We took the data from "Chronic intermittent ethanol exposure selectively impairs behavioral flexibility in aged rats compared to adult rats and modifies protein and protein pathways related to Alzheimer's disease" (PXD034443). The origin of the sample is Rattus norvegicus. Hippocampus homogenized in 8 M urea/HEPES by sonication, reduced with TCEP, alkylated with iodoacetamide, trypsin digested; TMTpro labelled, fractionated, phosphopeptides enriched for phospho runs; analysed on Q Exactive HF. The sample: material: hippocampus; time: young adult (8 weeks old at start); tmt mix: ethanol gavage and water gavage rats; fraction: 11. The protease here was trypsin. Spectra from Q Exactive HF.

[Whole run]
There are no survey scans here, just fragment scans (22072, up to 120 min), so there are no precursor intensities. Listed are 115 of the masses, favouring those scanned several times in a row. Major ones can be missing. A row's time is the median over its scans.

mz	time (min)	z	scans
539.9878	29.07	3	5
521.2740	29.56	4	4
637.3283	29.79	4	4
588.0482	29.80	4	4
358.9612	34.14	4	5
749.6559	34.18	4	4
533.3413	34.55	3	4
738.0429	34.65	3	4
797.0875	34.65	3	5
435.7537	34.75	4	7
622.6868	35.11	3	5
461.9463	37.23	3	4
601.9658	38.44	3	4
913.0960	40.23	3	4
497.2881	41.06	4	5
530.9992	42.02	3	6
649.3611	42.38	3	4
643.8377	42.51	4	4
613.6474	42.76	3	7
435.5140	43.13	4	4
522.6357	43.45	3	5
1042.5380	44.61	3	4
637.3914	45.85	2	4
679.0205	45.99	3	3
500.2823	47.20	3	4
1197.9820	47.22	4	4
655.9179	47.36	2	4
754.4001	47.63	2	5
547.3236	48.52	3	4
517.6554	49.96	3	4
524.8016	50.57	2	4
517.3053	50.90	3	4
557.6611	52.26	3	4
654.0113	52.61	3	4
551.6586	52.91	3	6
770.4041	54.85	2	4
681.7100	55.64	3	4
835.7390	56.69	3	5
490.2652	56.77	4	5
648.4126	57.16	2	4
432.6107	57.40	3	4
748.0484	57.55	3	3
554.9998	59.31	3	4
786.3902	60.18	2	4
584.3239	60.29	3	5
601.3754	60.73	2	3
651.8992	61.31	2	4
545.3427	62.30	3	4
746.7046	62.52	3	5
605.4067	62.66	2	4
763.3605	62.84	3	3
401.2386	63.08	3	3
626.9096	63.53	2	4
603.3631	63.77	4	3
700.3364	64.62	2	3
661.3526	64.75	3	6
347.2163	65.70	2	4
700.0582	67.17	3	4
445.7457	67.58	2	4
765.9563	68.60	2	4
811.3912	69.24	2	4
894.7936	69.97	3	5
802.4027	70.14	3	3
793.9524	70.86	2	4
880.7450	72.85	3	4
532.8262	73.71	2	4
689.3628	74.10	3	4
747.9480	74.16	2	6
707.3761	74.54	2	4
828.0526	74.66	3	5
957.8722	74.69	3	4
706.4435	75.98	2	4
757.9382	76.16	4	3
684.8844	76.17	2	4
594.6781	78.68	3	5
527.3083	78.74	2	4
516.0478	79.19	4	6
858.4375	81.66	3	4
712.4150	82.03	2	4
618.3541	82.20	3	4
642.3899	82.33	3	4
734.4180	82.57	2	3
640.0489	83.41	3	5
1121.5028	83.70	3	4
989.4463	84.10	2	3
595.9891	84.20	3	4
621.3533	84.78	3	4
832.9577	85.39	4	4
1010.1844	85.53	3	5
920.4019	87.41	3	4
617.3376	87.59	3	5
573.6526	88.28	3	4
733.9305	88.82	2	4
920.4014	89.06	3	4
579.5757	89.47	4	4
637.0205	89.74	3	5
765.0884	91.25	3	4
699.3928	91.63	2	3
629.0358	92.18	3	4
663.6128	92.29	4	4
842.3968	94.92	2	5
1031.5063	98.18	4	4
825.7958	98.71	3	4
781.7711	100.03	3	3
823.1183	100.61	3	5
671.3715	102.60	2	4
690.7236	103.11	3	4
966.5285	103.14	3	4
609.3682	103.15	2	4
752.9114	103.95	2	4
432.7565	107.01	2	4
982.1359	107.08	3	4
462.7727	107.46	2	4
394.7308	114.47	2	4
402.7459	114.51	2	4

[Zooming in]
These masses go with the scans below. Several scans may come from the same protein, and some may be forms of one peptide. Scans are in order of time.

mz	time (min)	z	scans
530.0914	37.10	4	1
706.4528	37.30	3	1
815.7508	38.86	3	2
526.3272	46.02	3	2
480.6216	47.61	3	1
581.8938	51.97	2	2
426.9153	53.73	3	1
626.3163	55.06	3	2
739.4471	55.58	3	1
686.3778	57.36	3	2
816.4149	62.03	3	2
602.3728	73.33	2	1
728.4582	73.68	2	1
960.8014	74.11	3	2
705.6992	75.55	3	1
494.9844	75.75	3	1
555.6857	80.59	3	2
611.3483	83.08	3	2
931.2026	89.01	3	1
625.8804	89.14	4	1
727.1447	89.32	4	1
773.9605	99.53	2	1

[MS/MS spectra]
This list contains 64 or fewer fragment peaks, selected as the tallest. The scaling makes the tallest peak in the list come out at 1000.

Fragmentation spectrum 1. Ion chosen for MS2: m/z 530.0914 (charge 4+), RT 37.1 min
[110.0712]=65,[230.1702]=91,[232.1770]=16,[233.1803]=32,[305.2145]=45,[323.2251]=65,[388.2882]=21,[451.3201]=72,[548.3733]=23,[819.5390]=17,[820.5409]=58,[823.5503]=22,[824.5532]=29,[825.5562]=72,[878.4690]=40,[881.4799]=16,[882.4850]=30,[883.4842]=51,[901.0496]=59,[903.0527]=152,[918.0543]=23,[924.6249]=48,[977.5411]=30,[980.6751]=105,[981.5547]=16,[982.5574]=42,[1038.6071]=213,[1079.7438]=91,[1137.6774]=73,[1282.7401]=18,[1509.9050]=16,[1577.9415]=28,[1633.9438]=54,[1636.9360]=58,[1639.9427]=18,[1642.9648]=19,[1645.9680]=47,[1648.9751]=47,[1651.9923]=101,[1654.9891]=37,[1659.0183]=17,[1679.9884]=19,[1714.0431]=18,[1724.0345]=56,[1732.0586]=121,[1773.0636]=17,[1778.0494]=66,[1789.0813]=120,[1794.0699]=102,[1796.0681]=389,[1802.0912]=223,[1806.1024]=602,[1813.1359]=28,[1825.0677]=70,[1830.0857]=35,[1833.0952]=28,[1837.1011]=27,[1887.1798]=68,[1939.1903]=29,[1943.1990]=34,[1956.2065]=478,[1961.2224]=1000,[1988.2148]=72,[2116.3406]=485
ID: [TMTpro]-GK[TMTpro]EDVPK[TMTpro]K[TMTpro]
Confidence: 90%
Assigned peaks:
305.2145  cleaved tag
451.3201  y1
980.6751  y3
1038.6071  b4
1079.7438  y4
1137.6774  b5

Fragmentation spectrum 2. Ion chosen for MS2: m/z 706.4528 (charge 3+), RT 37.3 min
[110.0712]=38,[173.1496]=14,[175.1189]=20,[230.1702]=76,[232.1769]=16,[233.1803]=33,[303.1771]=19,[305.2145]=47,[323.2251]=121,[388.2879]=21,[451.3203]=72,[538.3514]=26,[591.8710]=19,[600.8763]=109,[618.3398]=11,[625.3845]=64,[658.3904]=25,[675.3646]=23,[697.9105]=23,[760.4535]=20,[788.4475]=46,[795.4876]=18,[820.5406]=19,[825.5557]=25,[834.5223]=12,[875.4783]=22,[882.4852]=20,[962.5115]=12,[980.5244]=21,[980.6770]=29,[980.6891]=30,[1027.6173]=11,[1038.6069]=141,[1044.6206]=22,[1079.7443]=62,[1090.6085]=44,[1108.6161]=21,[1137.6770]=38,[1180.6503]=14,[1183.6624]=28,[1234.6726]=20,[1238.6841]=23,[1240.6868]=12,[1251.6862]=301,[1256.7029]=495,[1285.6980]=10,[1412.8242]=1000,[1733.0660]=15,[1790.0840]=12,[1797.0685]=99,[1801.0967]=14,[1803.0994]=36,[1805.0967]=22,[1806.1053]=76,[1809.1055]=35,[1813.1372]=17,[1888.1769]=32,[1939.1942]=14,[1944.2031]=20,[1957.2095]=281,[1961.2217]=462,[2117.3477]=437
The same neutral mass as scan 1, at another charge and at about the same time. The peaks in common include that scan's b4, b5, y1, y3 and y4.
ID: [TMTpro]-GK[TMTpro]EDVPK[TMTpro]K[TMTpro]
Confidence: 90%
Assigned peaks:
305.2145  cleaved tag
451.3203  y1
980.6770  y3
1038.6069  b4
1079.7443  y4
1137.6770  b5
2117.3477  precursor

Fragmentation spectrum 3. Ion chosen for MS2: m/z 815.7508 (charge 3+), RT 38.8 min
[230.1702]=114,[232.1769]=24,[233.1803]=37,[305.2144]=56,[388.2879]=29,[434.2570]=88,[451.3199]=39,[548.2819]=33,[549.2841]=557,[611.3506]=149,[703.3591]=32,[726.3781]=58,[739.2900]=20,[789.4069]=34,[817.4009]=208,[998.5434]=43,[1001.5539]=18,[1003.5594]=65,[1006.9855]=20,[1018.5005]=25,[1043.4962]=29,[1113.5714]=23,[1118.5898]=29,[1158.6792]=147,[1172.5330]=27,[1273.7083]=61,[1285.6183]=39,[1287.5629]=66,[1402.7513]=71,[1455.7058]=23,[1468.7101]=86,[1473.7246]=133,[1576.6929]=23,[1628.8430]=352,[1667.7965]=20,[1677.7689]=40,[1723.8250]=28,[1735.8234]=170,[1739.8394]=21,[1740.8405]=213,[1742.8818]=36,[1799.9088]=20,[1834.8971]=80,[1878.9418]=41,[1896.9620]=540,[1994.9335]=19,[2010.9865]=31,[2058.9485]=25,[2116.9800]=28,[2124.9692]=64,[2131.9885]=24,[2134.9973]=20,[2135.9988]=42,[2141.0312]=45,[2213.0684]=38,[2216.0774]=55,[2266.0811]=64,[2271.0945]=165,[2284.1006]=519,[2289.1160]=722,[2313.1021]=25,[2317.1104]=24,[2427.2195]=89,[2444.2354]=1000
ID: [TMTpro]-EDPGNPEEDK[TMTpro]DC[Carbamidomethyl]K[TMTpro]
Confidence: 99%
Assigned peaks:
305.2144  cleaved tag
434.2570  b1
451.3199  y1
549.2841  b2
611.3506  y2
703.3591  b4
726.3781  y3
789.4069  a5
817.4009  b5
1018.5005  internal-PEEDK[TMTpro]D
1043.4962  b7
1158.6792  y4
1172.5330  b8
1273.7083  y5
1287.5629  b9
1402.7513  y6
1628.8430  y8
1742.8818  y9
1799.9088  y10
1834.8971  b11
1878.9418  y11-H2O
1896.9620  y11
1994.9335  b12

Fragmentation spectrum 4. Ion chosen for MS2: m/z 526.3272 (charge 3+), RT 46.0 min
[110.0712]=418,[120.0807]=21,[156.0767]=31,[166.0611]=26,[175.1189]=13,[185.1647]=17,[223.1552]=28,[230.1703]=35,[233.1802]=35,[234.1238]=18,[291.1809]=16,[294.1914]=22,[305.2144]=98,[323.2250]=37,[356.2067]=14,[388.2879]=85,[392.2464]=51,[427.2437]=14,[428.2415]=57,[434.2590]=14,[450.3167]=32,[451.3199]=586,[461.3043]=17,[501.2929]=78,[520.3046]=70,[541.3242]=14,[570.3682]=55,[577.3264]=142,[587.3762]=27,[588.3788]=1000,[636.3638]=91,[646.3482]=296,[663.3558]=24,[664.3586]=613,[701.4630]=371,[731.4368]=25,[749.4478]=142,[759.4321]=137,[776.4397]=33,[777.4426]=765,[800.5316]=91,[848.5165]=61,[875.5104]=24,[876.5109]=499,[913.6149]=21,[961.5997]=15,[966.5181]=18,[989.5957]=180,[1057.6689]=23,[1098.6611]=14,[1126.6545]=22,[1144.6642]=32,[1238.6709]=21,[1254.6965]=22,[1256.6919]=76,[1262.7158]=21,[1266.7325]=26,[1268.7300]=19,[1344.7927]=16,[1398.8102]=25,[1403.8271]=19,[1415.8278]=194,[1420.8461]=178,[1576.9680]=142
ID: [TMTpro]-SQGSLVLHK[TMTpro]
Confidence: 99%
Assigned peaks:
110.0712  imm(H)
305.2144  cleaved tag
392.2464  b1
451.3199  y1
520.3046  b2
570.3682  y2-H2O
577.3264  b3
588.3788  y2
636.3638  a4
646.3482  b4-H2O
664.3586  b4
701.4630  y3
749.4478  a5
759.4321  b5-H2O
777.4426  b5
800.5316  y4
848.5165  a6
876.5109  b6
913.6149  y5
961.5997  a7
989.5957  b7
1057.6689  y7
1098.6611  a8
1126.6545  b8
1576.9680  precursor

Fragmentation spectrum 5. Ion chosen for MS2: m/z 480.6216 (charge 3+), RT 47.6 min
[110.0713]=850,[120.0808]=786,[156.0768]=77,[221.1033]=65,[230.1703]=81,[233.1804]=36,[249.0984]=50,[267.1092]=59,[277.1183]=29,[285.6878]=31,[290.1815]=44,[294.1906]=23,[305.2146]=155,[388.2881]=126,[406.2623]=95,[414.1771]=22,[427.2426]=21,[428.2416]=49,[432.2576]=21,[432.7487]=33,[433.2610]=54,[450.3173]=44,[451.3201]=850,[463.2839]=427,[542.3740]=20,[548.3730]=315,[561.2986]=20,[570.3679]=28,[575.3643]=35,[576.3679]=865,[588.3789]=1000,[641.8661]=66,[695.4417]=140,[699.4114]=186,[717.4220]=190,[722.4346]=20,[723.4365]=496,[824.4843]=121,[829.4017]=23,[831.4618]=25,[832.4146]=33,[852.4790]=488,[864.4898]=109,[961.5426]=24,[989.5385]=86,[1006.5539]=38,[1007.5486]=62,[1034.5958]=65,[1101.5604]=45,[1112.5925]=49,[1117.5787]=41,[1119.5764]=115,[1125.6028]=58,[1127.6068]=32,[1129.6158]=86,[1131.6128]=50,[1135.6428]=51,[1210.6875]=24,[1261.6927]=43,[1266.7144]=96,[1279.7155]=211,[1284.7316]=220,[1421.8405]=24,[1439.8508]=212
ID: [TMTpro]-TGLFEHK[TMTpro]
Confidence: 99%
Assigned peaks:
110.0713  imm(H)
120.0808  imm(F)
249.0984  internal-EH-H2O
267.1092  internal-EH
277.1183  internal-FE
305.2146  cleaved tag
406.2623  b1
414.1771  internal-FEH
432.7487  y4++
451.3201  y1
463.2839  b2
548.3730  a3
570.3679  y2-H2O
576.3679  b3
588.3789  y2
695.4417  a4
699.4114  y3-H2O
717.4220  y3
723.4365  b4
824.4843  a5
852.4790  b5
864.4898  y4
961.5426  a6
989.5385  b6
1034.5958  y6
1439.8508  precursor

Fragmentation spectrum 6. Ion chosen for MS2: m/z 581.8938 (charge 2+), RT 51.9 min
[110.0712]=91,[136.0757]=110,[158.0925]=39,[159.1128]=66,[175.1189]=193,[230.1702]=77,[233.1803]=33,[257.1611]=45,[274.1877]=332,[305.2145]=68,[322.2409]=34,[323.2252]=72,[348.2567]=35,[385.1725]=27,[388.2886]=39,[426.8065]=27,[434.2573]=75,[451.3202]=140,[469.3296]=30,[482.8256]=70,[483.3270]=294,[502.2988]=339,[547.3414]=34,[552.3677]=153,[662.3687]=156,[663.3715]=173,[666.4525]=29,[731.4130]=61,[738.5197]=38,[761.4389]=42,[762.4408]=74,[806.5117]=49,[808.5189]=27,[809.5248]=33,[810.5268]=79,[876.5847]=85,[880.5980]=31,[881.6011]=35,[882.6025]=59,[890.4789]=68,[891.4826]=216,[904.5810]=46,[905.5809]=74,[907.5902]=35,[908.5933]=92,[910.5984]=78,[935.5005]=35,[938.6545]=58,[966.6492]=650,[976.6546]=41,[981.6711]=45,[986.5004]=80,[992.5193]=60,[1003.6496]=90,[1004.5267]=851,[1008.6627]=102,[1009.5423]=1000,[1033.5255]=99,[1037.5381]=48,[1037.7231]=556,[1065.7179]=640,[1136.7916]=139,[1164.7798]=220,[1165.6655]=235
ID: unassigned

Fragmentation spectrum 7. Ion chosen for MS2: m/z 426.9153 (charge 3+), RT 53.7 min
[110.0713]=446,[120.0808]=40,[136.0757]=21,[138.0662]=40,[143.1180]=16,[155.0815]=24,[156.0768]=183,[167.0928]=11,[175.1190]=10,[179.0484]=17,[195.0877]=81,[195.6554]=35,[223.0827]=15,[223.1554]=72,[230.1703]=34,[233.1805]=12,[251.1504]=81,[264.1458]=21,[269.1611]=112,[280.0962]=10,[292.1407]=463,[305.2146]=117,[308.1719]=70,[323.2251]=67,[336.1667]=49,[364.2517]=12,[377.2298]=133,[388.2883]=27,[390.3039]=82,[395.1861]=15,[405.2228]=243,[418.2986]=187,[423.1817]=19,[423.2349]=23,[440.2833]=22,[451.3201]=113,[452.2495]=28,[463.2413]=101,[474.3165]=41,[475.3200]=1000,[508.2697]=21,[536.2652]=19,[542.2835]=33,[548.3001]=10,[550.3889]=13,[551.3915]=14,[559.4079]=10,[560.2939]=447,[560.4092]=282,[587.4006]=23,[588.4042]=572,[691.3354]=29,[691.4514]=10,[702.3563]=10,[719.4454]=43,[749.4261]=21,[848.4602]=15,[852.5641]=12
ID: [TMTpro]-IGIMPGHIH
Confidence: 99%
Assigned peaks:
110.0713  imm(H)
138.0662  y1-H2O
155.0815  internal-PG
156.0768  y1
167.0928  internal-GH-CO
195.0877  internal-GH
251.1504  y2-H2O
269.1611  y2
292.1407  internal-PGH
305.2146  cleaved tag
308.1719  internal-GHI
390.3039  a1
405.2228  internal-PGHI
418.2986  b1
423.1817  internal-MPGH
463.2413  y4
475.3200  b2
560.2939  y5
560.4092  a3
588.4042  b3
691.3354  y6
691.4514  a4
719.4454  b4

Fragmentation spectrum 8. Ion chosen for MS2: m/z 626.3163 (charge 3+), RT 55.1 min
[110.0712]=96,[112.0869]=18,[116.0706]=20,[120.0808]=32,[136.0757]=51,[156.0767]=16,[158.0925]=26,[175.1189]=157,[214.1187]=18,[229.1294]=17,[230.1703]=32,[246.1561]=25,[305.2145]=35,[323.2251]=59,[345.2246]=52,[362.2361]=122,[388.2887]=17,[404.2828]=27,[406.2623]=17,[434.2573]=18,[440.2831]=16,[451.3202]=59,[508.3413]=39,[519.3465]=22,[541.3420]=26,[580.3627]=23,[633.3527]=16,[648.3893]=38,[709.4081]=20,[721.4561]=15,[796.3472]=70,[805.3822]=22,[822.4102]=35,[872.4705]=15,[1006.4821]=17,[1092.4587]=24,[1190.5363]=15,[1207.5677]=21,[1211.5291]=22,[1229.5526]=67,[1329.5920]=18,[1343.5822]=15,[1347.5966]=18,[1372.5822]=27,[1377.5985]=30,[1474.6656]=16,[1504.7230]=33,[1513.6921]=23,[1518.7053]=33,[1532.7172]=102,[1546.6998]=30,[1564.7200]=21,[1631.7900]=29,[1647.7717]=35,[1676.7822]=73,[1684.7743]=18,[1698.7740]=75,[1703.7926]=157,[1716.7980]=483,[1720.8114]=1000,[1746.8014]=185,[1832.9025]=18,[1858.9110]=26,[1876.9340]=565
ID: [TMTpro]-TLEQQENFSEVAR with a sodium ion in place of a proton (+21.982 Da) (unlocalised)
Confidence: 40%
Assigned peaks:
112.0869  imm(R-NH3)
120.0808  imm(F)
158.0925  y1-NH3
175.1189  y1
229.1294  y2-NH3
246.1561  y2
305.2145  cleaved tag
345.2246  y3
406.2623  b1
519.3465  b2
805.3822  y7-NH3
822.4102  y7
1190.5363  y10-NH3
1207.5677  y10
1504.7230  a10
1532.7172  b10
1631.7900  b11
1876.9340  precursor

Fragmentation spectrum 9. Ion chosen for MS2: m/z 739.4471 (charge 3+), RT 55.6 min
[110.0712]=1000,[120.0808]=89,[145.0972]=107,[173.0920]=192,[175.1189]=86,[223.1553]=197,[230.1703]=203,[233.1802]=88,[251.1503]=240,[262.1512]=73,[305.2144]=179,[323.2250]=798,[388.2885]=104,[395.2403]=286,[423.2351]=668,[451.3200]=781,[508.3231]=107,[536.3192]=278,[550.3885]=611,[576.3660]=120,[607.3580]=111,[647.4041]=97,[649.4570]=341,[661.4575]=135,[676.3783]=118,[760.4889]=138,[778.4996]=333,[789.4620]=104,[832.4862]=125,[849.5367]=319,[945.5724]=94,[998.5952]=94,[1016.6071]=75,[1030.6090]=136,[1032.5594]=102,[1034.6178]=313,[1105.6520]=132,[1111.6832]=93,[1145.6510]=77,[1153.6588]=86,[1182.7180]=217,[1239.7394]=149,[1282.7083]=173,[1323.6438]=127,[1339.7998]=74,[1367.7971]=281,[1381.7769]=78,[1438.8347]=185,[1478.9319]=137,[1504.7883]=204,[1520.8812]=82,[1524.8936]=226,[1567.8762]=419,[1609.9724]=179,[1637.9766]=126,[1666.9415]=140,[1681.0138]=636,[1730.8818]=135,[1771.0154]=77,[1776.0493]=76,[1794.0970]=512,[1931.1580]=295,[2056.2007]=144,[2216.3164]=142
ID: [TMTpro]-TALHIASLAGQAEVVK[TMTpro]
Confidence: 99%
Assigned peaks:
110.0712  imm(H)
223.1553  internal-LH-CO
251.1503  internal-LH
305.2144  cleaved tag
451.3200  y1
550.3885  y2
649.4570  y3
760.4889  y4-H2O
778.4996  y4
849.5367  y5
998.5952  b7
1016.6071  y7-H2O
1034.6178  y7
1105.6520  y8
1111.6832  b8
1182.7180  b9
1239.7394  b10
1339.7998  a11
1367.7971  b11
1438.8347  b12
1567.8762  b13
1666.9415  b14
2216.3164  precursor

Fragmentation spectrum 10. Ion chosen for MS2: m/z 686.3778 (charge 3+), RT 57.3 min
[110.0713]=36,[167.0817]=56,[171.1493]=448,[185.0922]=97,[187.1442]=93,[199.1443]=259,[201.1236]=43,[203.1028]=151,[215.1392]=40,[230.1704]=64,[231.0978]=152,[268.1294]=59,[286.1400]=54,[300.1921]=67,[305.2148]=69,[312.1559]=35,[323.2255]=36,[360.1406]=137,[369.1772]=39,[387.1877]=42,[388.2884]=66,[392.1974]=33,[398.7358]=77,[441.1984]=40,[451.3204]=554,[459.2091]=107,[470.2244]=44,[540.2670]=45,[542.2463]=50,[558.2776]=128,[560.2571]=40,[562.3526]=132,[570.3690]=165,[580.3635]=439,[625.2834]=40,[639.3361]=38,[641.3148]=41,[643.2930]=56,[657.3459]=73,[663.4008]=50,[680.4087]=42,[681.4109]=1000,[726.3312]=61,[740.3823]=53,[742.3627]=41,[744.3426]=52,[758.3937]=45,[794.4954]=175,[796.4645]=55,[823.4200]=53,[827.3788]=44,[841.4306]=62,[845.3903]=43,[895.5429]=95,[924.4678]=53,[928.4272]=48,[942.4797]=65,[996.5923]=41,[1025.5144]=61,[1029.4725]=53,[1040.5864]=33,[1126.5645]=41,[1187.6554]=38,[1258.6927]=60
ID: VVTEEVTTTTTTITEK[TMTpro]
Confidence: 99%
Assigned peaks:
171.1493  a2
185.0922  internal-TT-H2O
187.1442  internal-TI-CO
199.1443  b2
201.1236  internal-VT
203.1028  internal-TT
215.1392  internal-TI
231.0978  internal-TE
300.1921  b3
305.2148  cleaved tag
360.1406  internal-TEE
451.3204  y1
459.2091  internal-VTEE
540.2670  b5-H2O
558.2776  b5
562.3526  y2-H2O
580.3635  y2
639.3361  b6-H2O
657.3459  b6
663.4008  y3-H2O
681.4109  y3
740.3823  b7-H2O
758.3937  b7
794.4954  y4
841.4306  b8-H2O
895.5429  y5
942.4797  b9-H2O
996.5923  y6

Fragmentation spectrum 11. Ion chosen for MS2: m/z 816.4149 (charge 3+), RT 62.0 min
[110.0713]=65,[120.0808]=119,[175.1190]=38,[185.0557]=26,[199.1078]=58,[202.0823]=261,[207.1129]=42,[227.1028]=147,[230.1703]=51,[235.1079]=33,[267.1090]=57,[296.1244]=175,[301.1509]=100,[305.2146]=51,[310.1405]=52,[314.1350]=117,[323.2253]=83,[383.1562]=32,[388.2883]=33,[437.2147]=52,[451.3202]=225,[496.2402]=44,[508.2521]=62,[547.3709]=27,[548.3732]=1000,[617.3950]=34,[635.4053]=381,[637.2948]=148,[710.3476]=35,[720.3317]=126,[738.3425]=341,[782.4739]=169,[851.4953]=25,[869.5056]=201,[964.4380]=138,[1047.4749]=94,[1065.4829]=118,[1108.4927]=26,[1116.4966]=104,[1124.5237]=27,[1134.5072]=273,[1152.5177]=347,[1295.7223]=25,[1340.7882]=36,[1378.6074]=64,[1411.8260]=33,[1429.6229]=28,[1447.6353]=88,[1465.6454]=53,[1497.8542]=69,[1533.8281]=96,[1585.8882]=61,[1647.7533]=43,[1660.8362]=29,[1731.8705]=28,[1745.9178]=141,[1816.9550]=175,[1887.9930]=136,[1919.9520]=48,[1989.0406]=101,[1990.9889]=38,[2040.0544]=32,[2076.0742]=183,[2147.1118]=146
ID: HEGLAETPETSPESLSFSPK[TMTpro]
Confidence: 99%
Assigned peaks:
110.0713  imm(H)
120.0808  imm(F)
199.1078  internal-TP
207.1129  internal-SF-CO
227.1028  internal-PE
235.1079  internal-SF
267.1090  b2
296.1244  internal-SPE-H2O
305.2146  cleaved tag
314.1350  internal-SPE
437.2147  b4
451.3202  y1
508.2521  b5
548.3732  y2
617.3950  y3-H2O
635.4053  y3
637.2948  b6
710.3476  a7
720.3317  b7-H2O
738.3425  b7
782.4739  y4
851.4953  y5-H2O
869.5056  y5
964.4380  b9
1047.4749  b10-H2O
1065.4829  b10
1124.5237  a11
1134.5072  b11-H2O
1152.5177  b11
1295.7223  y9
1378.6074  b13
1447.6353  b14-H2O
1465.6454  b14
1647.7533  b16-H2O

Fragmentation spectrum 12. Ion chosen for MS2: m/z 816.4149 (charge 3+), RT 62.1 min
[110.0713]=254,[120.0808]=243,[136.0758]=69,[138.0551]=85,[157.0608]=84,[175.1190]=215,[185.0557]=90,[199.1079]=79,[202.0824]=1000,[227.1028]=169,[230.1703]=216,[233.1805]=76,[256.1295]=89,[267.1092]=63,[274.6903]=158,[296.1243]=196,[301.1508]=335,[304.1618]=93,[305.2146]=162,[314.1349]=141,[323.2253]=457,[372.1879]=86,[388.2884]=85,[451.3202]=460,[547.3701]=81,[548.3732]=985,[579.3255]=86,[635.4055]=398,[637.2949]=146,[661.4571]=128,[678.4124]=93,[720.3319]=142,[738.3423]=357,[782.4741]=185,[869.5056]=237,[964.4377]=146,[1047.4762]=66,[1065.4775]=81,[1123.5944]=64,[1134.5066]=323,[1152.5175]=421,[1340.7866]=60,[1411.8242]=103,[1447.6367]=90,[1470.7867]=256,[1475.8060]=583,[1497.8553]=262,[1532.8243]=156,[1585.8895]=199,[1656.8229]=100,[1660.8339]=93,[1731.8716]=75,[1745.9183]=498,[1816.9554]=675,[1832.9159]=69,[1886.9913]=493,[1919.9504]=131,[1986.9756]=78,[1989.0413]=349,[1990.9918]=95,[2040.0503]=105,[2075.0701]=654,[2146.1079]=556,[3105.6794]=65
The same precursor as scan 11 and at about the same time. The peaks in common include that scan's b9, b10, b11, y1, y2, y3, y4 and y5.
ID: HEGLAETPETSPESLSFSPK[TMTpro]
Confidence: 99%
Assigned peaks:
110.0713  imm(H)
120.0808  imm(F)
267.1092  b2
274.6903  y2++
296.1243  internal-SPE-H2O
305.2146  cleaved tag
314.1349  internal-SPE
451.3202  y1
548.3732  y2
635.4055  y3
637.2949  b6
720.3319  b7-H2O
738.3423  b7
782.4741  y4
869.5056  y5
964.4377  b9
1047.4762  b10-H2O
1065.4775  b10
1134.5066  b11-H2O
1152.5175  b11
1447.6367  b14-H2O

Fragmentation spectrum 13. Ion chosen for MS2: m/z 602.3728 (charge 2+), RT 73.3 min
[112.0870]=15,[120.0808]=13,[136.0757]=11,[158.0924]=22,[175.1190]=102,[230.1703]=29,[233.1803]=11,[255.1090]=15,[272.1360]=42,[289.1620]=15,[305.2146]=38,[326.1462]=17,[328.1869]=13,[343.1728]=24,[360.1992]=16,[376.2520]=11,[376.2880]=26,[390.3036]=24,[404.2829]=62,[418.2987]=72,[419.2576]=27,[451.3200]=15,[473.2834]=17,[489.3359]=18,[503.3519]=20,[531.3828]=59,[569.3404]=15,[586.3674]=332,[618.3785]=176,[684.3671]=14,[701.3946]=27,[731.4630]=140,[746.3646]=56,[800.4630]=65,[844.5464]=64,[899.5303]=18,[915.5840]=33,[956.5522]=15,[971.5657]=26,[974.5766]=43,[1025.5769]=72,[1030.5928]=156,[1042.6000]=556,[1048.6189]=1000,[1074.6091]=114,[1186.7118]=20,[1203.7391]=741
ID: [TMTpro]-VVDLLANR
Confidence: 99%
Assigned peaks:
112.0870  imm(R-NH3)
158.0924  y1-NH3
175.1190  y1
272.1360  y2-NH3
289.1620  y2
305.2146  cleaved tag
328.1869  internal-VDL
343.1728  y3-NH3
360.1992  y3
376.2880  a1
404.2829  b1
473.2834  y4
503.3519  b2
569.3404  y5-NH3
586.3674  y5
618.3785  b3
684.3671  y6-NH3
701.3946  y6
731.4630  b4
800.4630  y7
844.5464  b5
915.5840  b6
1203.7391  precursor

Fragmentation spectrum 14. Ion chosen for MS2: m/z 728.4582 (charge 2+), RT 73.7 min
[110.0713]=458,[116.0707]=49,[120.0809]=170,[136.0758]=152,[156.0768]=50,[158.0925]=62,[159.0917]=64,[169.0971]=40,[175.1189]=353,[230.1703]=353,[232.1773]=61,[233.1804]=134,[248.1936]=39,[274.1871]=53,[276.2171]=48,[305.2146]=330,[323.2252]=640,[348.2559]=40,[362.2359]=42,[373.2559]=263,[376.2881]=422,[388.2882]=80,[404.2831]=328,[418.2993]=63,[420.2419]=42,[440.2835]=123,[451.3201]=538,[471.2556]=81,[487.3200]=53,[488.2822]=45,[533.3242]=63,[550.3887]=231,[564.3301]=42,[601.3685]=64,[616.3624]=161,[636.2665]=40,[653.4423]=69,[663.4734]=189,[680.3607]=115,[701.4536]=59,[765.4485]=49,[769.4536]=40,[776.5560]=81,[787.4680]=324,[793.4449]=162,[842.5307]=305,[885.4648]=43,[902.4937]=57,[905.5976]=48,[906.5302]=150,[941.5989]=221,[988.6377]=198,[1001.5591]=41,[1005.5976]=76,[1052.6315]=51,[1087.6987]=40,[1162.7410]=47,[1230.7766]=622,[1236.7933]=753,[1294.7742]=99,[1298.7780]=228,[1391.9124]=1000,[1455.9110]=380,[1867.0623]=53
ID: [TMTpro]-VM[Oxidation]ELLVK[TMTpro]
Confidence: 99%
Assigned peaks:
305.2146  cleaved tag
376.2881  a1
404.2831  b1
451.3201  y1
487.3200  b2-CH4SO
550.3887  y2
616.3624  b3-CH4SO
663.4734  y3
680.3607  b3
765.4485  a4
776.5560  y4
793.4449  b4
842.5307  b5-CH4SO
905.5976  y5
906.5302  b5
941.5989  b6-CH4SO
988.6377  y6-CH4SO
1005.5976  b6
1052.6315  y6
1455.9110  precursor

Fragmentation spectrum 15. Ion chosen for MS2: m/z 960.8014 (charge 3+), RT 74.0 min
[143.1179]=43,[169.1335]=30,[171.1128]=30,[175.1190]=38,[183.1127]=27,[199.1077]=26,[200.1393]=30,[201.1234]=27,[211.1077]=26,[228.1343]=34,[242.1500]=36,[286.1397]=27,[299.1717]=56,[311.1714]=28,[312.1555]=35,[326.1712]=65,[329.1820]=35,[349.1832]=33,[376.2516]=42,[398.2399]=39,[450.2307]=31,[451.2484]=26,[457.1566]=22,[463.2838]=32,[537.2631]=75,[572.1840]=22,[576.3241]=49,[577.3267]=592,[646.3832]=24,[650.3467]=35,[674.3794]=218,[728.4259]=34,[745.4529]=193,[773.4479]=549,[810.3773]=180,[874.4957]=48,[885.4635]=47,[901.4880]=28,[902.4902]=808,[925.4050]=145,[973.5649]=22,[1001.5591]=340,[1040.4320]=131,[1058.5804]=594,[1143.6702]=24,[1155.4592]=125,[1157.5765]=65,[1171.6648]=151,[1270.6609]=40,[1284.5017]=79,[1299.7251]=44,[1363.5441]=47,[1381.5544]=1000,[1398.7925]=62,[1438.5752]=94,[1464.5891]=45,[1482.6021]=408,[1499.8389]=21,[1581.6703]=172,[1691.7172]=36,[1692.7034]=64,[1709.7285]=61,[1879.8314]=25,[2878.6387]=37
ID: [TMTpro]-ASNPVEVGIQVTPEDDDC[Carbamidomethyl]LSTSSR
Confidence: 99%
Assigned peaks:
143.1179  internal-GI-CO
171.1128  internal-GI
175.1190  y1
183.1127  internal-VT-H2O
199.1077  internal-TP
200.1393  internal-QV-CO
201.1234  internal-VT
228.1343  internal-QV
242.1500  internal-IQ
286.1397  internal-EVG
299.1717  internal-GIQ
311.1714  internal-NPV
326.1712  internal-PVE
329.1820  internal-QVT
349.1832  y3
376.2516  b1
398.2399  internal-VGIQ
450.2307  y4
457.1566  internal-PEDD
463.2838  b2
537.2631  y5
572.1840  internal-PEDDD
577.3267  b3
646.3832  a4
650.3467  y6
674.3794  b4
745.4529  a5
773.4479  b5
810.3773  y7
874.4957  a6
885.4635  b6-NH3
902.4902  b6
925.4050  y8
973.5649  a7
1001.5591  b7
1040.4320  y9
1058.5804  b8
1143.6702  a9
1155.4592  y10
1171.6648  b9
1284.5017  y11
1299.7251  b10
1363.5441  y12-H2O
1381.5544  y12
1398.7925  b11
1464.5891  y13-H2O
1482.6021  y13
1499.8389  b12
1581.6703  y14
1691.7172  y15-H2O
1692.7034  y15-NH3
1709.7285  y15
1879.8314  y17

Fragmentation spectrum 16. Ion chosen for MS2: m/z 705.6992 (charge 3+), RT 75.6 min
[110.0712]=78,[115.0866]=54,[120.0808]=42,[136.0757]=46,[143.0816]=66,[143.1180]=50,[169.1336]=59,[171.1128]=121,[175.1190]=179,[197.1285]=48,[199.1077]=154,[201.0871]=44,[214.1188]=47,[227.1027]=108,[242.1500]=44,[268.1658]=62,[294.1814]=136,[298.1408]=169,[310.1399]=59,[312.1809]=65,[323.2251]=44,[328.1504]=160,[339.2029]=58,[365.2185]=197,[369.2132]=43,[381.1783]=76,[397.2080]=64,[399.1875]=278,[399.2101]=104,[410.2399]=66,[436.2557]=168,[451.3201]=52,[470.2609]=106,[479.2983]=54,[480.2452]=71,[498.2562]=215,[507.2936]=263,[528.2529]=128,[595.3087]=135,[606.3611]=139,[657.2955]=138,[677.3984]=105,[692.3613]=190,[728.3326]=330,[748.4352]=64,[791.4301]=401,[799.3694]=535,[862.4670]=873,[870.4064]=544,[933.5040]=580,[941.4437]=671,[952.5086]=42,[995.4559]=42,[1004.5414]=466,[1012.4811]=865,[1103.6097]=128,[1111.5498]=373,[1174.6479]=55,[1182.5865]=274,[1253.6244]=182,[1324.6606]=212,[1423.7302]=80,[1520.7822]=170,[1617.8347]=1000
ID: TPEAVPPVAAAVAAAAAEESHR
Confidence: 85%
Also possible: PTEAVPPVAAAVAAAAAEESHR (confidence 15%)
These differ by one swap of neighbours.
Assigned peaks (first sequence):
110.0712  imm(H)
115.0866  internal-AA-CO
143.0816  internal-AA
169.1336  internal-VP-CO
171.1128  a2
175.1190  y1
197.1285  internal-VP
199.1077  b2
201.0871  internal-EA
214.1188  internal-AAA
227.1027  internal-PE
242.1500  internal-VAA
268.1658  internal-AVP
294.1814  internal-VPP
298.1408  internal-PEA
310.1399  b3-H2O
312.1809  y2
328.1504  b3
339.2029  internal-PVAA
365.2185  internal-AVPP
381.1783  b4-H2O
397.2080  internal-PEAV
399.1875  b4
399.2101  y3
410.2399  internal-PVAAA
436.2557  internal-PPVAA
470.2609  a5
480.2452  b5-H2O
498.2562  b5
507.2936  internal-PPVAAA
528.2529  y4
595.3087  b6
657.2955  y5
692.3613  b7
728.3326  y6
791.4301  b8
799.3694  y7
862.4670  b9
870.4064  y8
933.5040  b10
941.4437  y9
995.4559  y10-NH3
1004.5414  b11
1012.4811  y10
1103.6097  b12
1111.5498  y11
1174.6479  b13
1182.5865  y12
1253.6244  y13
1324.6606  y14
1423.7302  y15
1520.7822  y16
1617.8347  y17

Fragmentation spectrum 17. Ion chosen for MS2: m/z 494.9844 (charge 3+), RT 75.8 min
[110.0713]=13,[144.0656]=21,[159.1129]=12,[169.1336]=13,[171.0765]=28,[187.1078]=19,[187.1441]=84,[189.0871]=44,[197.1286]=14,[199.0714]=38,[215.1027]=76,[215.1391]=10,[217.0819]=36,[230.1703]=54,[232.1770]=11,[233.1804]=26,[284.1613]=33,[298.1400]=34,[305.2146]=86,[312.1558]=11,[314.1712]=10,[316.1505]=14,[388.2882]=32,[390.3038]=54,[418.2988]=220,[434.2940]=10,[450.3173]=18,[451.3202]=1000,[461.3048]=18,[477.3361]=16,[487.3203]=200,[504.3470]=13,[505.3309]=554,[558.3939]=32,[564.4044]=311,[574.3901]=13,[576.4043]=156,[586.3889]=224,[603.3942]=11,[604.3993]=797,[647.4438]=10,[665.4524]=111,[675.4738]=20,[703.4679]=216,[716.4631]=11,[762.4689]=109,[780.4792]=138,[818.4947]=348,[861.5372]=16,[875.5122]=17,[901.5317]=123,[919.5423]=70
ID: [TMTpro]-ISVVDTLK[TMTpro]
Confidence: 99%
Assigned peaks:
159.1129  internal-SV-CO
187.1078  internal-SV
187.1441  internal-TL-CO
189.0871  internal-DT-CO
197.1286  internal-TL-H2O
199.0714  internal-DT-H2O
215.1027  internal-VD
215.1391  internal-TL
217.0819  internal-DT
298.1400  internal-VDT-H2O
305.2146  cleaved tag
314.1712  internal-VVD
316.1505  internal-VDT
390.3038  a1
418.2988  b1
434.2940  y1-NH3
451.3202  y1
477.3361  a2
487.3203  b2-H2O
505.3309  b2
564.4044  y2
576.4043  a3
586.3889  b3-H2O
604.3993  b3
647.4438  y3-H2O
665.4524  y3
675.4738  a4
703.4679  b4
762.4689  y4-H2O
780.4792  y4
818.4947  b5
861.5372  y5-H2O
901.5317  b6-H2O
919.5423  b6

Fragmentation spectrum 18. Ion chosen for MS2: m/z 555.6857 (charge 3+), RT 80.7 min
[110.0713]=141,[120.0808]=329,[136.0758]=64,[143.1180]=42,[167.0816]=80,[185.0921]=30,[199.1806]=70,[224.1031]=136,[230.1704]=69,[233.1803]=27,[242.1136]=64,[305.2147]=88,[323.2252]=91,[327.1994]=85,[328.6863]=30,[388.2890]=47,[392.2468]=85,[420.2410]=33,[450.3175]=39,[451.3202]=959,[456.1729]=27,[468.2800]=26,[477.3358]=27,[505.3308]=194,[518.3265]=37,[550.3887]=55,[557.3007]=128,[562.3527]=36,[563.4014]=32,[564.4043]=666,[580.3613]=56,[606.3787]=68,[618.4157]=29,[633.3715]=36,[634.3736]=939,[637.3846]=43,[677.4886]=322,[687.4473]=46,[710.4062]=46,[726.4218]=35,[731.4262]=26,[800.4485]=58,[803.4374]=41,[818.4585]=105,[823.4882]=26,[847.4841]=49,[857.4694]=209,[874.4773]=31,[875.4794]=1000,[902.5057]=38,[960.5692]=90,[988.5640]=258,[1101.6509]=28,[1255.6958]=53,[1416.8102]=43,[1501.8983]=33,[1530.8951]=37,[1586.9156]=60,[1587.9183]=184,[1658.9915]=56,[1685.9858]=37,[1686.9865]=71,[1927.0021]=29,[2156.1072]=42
ID: [TMTpro]-SLEPSGILLK[TMTpro]
Confidence: 99%
Assigned peaks:
167.0816  internal-PS-H2O
185.0921  internal-PS
224.1031  internal-PSG-H2O
242.1136  internal-PSG
305.2147  cleaved tag
392.2468  b1
451.3202  y1
468.2800  internal-PSGIL
477.3358  a2
505.3308  b2
564.4043  y2
606.3787  a3
634.3736  b3
677.4886  y3
731.4262  b4
800.4485  b5-H2O
818.4585  b5
847.4841  a6
857.4694  b6-H2O
875.4794  b6
960.5692  a7
988.5640  b7
1101.6509  b8

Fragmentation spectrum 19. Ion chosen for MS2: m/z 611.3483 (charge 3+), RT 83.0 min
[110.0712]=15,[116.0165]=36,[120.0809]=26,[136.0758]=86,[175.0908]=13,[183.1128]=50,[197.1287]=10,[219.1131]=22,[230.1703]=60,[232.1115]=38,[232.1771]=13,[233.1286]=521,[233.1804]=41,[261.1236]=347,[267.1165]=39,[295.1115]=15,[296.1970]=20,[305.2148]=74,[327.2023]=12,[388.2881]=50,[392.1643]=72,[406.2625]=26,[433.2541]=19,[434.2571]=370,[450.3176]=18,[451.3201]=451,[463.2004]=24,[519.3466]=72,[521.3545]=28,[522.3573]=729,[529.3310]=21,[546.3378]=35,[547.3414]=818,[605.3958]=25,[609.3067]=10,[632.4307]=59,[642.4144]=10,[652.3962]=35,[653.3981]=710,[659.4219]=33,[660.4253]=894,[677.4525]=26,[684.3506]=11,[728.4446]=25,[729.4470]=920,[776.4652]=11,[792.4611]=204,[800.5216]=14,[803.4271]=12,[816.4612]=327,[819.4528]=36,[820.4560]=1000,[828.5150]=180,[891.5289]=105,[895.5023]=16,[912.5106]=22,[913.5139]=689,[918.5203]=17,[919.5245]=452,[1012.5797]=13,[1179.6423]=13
ID: [TMTpro]-ELIC[Carbamidomethyl]VPYMAK[TMTpro]
Confidence: 50%
Also possible: [TMTpro]-EIIC[Carbamidomethyl]VPYMAK[TMTpro] (confidence 50%)
Mass alone cannot separate the I and L versions.
Assigned peaks (first sequence):
136.0758  imm(Y)
197.1287  internal-VP
233.1286  internal-PY-CO
261.1236  internal-PY
267.1165  internal-YM-CO
295.1115  internal-YM
305.2148  cleaved tag
327.2023  y3++
392.1643  internal-PYM
406.2625  a1
434.2571  b1
451.3201  y1
463.2004  internal-PYMA
519.3466  a2
522.3573  y2
529.3310  b2-H2O
547.3414  b2
632.4307  a3
642.4144  b3-H2O
653.3981  y3
660.4253  b3
792.4611  a4
816.4612  y4
820.4560  b4
891.5289  a5
913.5139  y5
919.5245  b5
1012.5797  y6
1179.6423  b7

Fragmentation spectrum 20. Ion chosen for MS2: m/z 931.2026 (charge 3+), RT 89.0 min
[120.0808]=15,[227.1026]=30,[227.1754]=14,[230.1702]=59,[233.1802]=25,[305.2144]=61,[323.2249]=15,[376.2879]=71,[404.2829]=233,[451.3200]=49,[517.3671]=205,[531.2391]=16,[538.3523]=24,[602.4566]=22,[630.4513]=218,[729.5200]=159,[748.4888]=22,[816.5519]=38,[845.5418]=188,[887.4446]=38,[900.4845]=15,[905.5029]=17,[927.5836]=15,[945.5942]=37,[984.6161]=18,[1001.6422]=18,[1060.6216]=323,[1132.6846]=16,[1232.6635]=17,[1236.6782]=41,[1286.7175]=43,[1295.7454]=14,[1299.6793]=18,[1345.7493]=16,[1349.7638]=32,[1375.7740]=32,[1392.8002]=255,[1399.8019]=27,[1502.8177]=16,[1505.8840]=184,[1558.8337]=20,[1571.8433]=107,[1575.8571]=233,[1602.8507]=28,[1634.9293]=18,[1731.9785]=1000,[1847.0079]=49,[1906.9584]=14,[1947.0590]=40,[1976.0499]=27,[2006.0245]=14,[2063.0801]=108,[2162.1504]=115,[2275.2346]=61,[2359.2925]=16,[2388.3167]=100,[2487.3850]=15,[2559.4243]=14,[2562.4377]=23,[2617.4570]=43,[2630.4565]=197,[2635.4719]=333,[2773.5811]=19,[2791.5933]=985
ID: [TMTpro]-VLIVSEDPELPYMRPPLSK[TMTpro]
Confidence: 99%
Assigned peaks:
227.1026  internal-PE
227.1754  internal-LI
305.2144  cleaved tag
376.2879  a1
404.2829  b1
451.3200  y1
517.3671  b2
538.3523  y2
602.4566  a3
630.4513  b3
729.5200  b4
748.4888  y4
816.5519  b5
845.5418  y5
927.5836  b6-H2O
945.5942  b6
984.6161  y6-NH3
1001.6422  y6
1060.6216  b7
1132.6846  y7
1286.7175  b9
1295.7454  y8
1375.7740  y9-NH3
1392.8002  y9
1399.8019  b10
1505.8840  y10
1634.9293  y11
1731.9785  y12
1847.0079  y13
1947.0590  b14
1976.0499  y14
2063.0801  y15
2162.1504  y16
2275.2346  y17
2388.3167  y18
2791.5933  precursor

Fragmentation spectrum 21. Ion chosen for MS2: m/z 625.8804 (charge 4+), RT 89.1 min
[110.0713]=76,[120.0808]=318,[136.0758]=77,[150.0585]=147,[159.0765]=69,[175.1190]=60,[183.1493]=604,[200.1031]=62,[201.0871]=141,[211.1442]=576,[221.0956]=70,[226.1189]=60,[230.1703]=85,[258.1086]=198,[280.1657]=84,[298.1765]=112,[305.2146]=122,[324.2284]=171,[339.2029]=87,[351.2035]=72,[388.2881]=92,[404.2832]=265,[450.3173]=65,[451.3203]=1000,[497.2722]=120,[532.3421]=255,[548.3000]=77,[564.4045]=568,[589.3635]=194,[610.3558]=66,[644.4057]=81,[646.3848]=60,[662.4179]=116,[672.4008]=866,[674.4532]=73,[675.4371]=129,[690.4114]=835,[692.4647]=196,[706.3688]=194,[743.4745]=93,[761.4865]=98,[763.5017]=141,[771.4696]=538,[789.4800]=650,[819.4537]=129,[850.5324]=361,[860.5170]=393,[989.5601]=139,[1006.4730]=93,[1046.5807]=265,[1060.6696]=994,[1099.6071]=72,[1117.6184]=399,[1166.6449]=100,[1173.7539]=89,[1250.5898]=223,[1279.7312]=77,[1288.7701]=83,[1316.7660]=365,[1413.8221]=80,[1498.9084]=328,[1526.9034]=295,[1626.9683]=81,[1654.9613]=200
ID: [TMTpro]-VQGTVAEGAPIIPISAQLK[TMTpro]
Confidence: 99%
Assigned peaks:
159.0765  internal-GT
183.1493  internal-PI-CO
200.1031  internal-AQ
201.0871  internal-AE
211.1442  internal-PI
226.1189  internal-GAP
258.1086  internal-AEG
280.1657  internal-PIS-H2O
298.1765  internal-PIS
305.2146  cleaved tag
324.2284  internal-PII
339.2029  internal-GAPI
404.2832  b1
451.3203  y1
497.2722  internal-PISAQ
532.3421  b2
564.4045  y2
589.3635  b3
610.3558  internal-PISAQL
662.4179  a4
672.4008  b4-H2O
674.4532  y3-H2O
675.4371  y3-NH3
690.4114  b4
692.4647  y3
761.4865  a5
763.5017  y4
771.4696  b5-H2O
789.4800  b5
850.5324  y5
860.5170  b6
989.5601  b7
1046.5807  b8
1060.6696  y7
1099.6071  b9-H2O
1117.6184  b9
1173.7539  y8

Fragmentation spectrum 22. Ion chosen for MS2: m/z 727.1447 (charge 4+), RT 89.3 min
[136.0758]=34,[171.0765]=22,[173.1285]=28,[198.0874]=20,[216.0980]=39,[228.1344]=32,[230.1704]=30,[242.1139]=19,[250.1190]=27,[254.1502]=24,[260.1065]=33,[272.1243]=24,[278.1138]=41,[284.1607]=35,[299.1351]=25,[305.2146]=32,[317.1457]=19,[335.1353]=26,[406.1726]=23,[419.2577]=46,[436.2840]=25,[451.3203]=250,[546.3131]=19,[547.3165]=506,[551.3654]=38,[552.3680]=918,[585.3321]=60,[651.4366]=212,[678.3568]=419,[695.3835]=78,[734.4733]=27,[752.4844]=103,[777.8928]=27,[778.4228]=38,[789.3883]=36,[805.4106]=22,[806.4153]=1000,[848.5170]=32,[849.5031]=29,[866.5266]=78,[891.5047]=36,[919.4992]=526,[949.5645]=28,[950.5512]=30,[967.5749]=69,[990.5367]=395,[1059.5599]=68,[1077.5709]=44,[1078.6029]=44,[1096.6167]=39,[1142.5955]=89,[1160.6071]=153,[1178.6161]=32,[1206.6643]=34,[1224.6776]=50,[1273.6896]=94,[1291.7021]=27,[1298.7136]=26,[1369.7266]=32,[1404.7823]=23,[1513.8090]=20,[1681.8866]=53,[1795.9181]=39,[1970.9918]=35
ID: [TMTpro]-NQMQIASTLLNYGAETNTVTK[TMTpro]
Confidence: 99%
Assigned peaks:
136.0758  imm(Y)
198.0874  internal-TN-H2O
216.0980  internal-TN
228.1344  internal-LN
250.1190  internal-NY-CO
260.1065  internal-QM
278.1138  internal-NY
299.1351  internal-TNT-H2O
305.2146  cleaved tag
317.1457  internal-TNT
335.1353  internal-NYG
406.1726  internal-NYGA
419.2577  b1
451.3203  y1
547.3165  b2
552.3680  y2
651.4366  y3
678.3568  b3
734.4733  y4-H2O
752.4844  y4
778.4228  a4
789.3883  b4-NH3
806.4153  b4
848.5170  y5-H2O
849.5031  y5-NH3
866.5266  y5
891.5047  a5
919.4992  b5
949.5645  y6-H2O
950.5512  y6-NH3
967.5749  y6
990.5367  b6
1059.5599  b7-H2O
1077.5709  b7
1078.6029  y7-H2O
1096.6167  y7
1160.6071  b8-H2O
1178.6161  b8
1206.6643  y9-H2O
1224.6776  y9
1273.6896  b9-H2O
1291.7021  b9
1369.7266  y10-H2O
1404.7823  b10
1681.8866  b12

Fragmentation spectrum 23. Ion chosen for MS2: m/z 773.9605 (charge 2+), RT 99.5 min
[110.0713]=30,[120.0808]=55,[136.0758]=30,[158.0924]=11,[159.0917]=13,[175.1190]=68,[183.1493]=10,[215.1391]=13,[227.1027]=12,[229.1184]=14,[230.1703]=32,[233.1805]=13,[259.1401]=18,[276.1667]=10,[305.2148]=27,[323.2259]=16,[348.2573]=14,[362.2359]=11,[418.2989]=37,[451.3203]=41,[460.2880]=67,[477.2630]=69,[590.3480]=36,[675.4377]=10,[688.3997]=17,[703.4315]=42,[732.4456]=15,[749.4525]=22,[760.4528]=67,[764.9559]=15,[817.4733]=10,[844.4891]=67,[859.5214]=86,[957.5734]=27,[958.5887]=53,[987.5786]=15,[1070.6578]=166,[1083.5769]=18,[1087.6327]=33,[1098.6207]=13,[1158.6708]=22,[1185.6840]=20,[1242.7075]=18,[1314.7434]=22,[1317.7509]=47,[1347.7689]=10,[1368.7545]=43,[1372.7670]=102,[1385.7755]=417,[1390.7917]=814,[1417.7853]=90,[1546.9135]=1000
ID: [TMTpro]-GDLIGVVEALTR
Confidence: 99%
Assigned peaks:
158.0924  y1-NH3
175.1190  y1
259.1401  y2-NH3
276.1667  y2
305.2148  cleaved tag
362.2359  b1
460.2880  y4
477.2630  b2
590.3480  b3
675.4377  a4
688.3997  y6
703.4315  b4
760.4528  b5
764.9559  precursor-H2O++
844.4891  y8
859.5214  b6
957.5734  y9
958.5887  b7
1070.6578  y10
1087.6327  b8
1158.6708  b9
1185.6840  y11
1546.9135  precursor

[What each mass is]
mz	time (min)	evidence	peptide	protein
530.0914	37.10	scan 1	[TMTpro]-GK[TMTpro]EDVPK[TMTpro]K[TMTpro]	Ank2
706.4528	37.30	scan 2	[TMTpro]-GK[TMTpro]EDVPK[TMTpro]K[TMTpro]	Ank2
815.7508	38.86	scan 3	[TMTpro]-EDPGNPEEDK[TMTpro]DC[Carbamidomethyl]K[TMTpro]	Ank2
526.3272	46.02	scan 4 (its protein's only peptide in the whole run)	[TMTpro]-SQGSLVLHK[TMTpro]	Ralb (rests on one peptide)
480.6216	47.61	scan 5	[TMTpro]-TGLFEHK[TMTpro]	Ank2
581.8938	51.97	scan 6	no label	-
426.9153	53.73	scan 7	[TMTpro]-IGIMPGHIH	Suclg1
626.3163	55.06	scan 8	[TMTpro]-TLEQQENFSEVAR with a sodium ion in place of a proton (+21.982 Da) (unlocalised) (only a guess)	Ank2, if the peptide is right
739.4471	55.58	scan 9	[TMTpro]-TALHIASLAGQAEVVK[TMTpro]	Ank2
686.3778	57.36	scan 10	VVTEEVTTTTTTITEK[TMTpro]	Ank2
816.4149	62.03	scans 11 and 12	HEGLAETPETSPESLSFSPK[TMTpro]	Ank2
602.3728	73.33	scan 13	[TMTpro]-VVDLLANR	Arhgap21
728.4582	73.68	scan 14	[TMTpro]-VM[Oxidation]ELLVK[TMTpro]	Ank2
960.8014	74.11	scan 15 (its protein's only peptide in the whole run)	[TMTpro]-ASNPVEVGIQVTPEDDDC[Carbamidomethyl]LSTSSR	Bcl11a (rests on one peptide)
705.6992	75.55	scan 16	TPEAVPPVAAAVAAAAAEESHR	Ank2
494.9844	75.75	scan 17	[TMTpro]-ISVVDTLK[TMTpro]	Ank2
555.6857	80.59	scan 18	[TMTpro]-SLEPSGILLK[TMTpro]	Arhgap21
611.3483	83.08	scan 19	[TMTpro]-ELIC[Carbamidomethyl]VPYMAK[TMTpro] (I or L uncertain)	Ank2
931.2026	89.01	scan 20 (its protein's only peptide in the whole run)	[TMTpro]-VLIVSEDPELPYMRPPLSK[TMTpro]	Aifm1 (rests on one peptide)
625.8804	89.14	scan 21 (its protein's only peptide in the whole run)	[TMTpro]-VQGTVAEGAPIIPISAQLK[TMTpro]	Eif2s3 (or a close relative) (rests on one peptide)
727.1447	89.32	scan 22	[TMTpro]-NQMQIASTLLNYGAETNTVTK[TMTpro]	Ank2
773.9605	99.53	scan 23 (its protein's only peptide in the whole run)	[TMTpro]-GDLIGVVEALTR	Pnpla6 (rests on one peptide)

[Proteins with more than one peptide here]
- Scans 1, 2, 3, 5, 9, 10, 11, 12, 14, 16, 17, 19 and 22: 11 peptides of Ankyrin 2 (Ank2, A0A0G2KAS9). These scans cover residues 114-129, 428-434, 655-675, 822-845, 1335-1344, 1808-1815, 2016-2022, 2102-2123, 2250-2269 and 2740-2752 of its 4013 residues. Scan 8 may belong here too.
- Scans 13 and 18: 2 peptides of Rho GTPase-activating protein 21 (Arhgap21, A0A8I6GDA1). These scans cover residues 285-292 and 341-350 of its 1981 residues.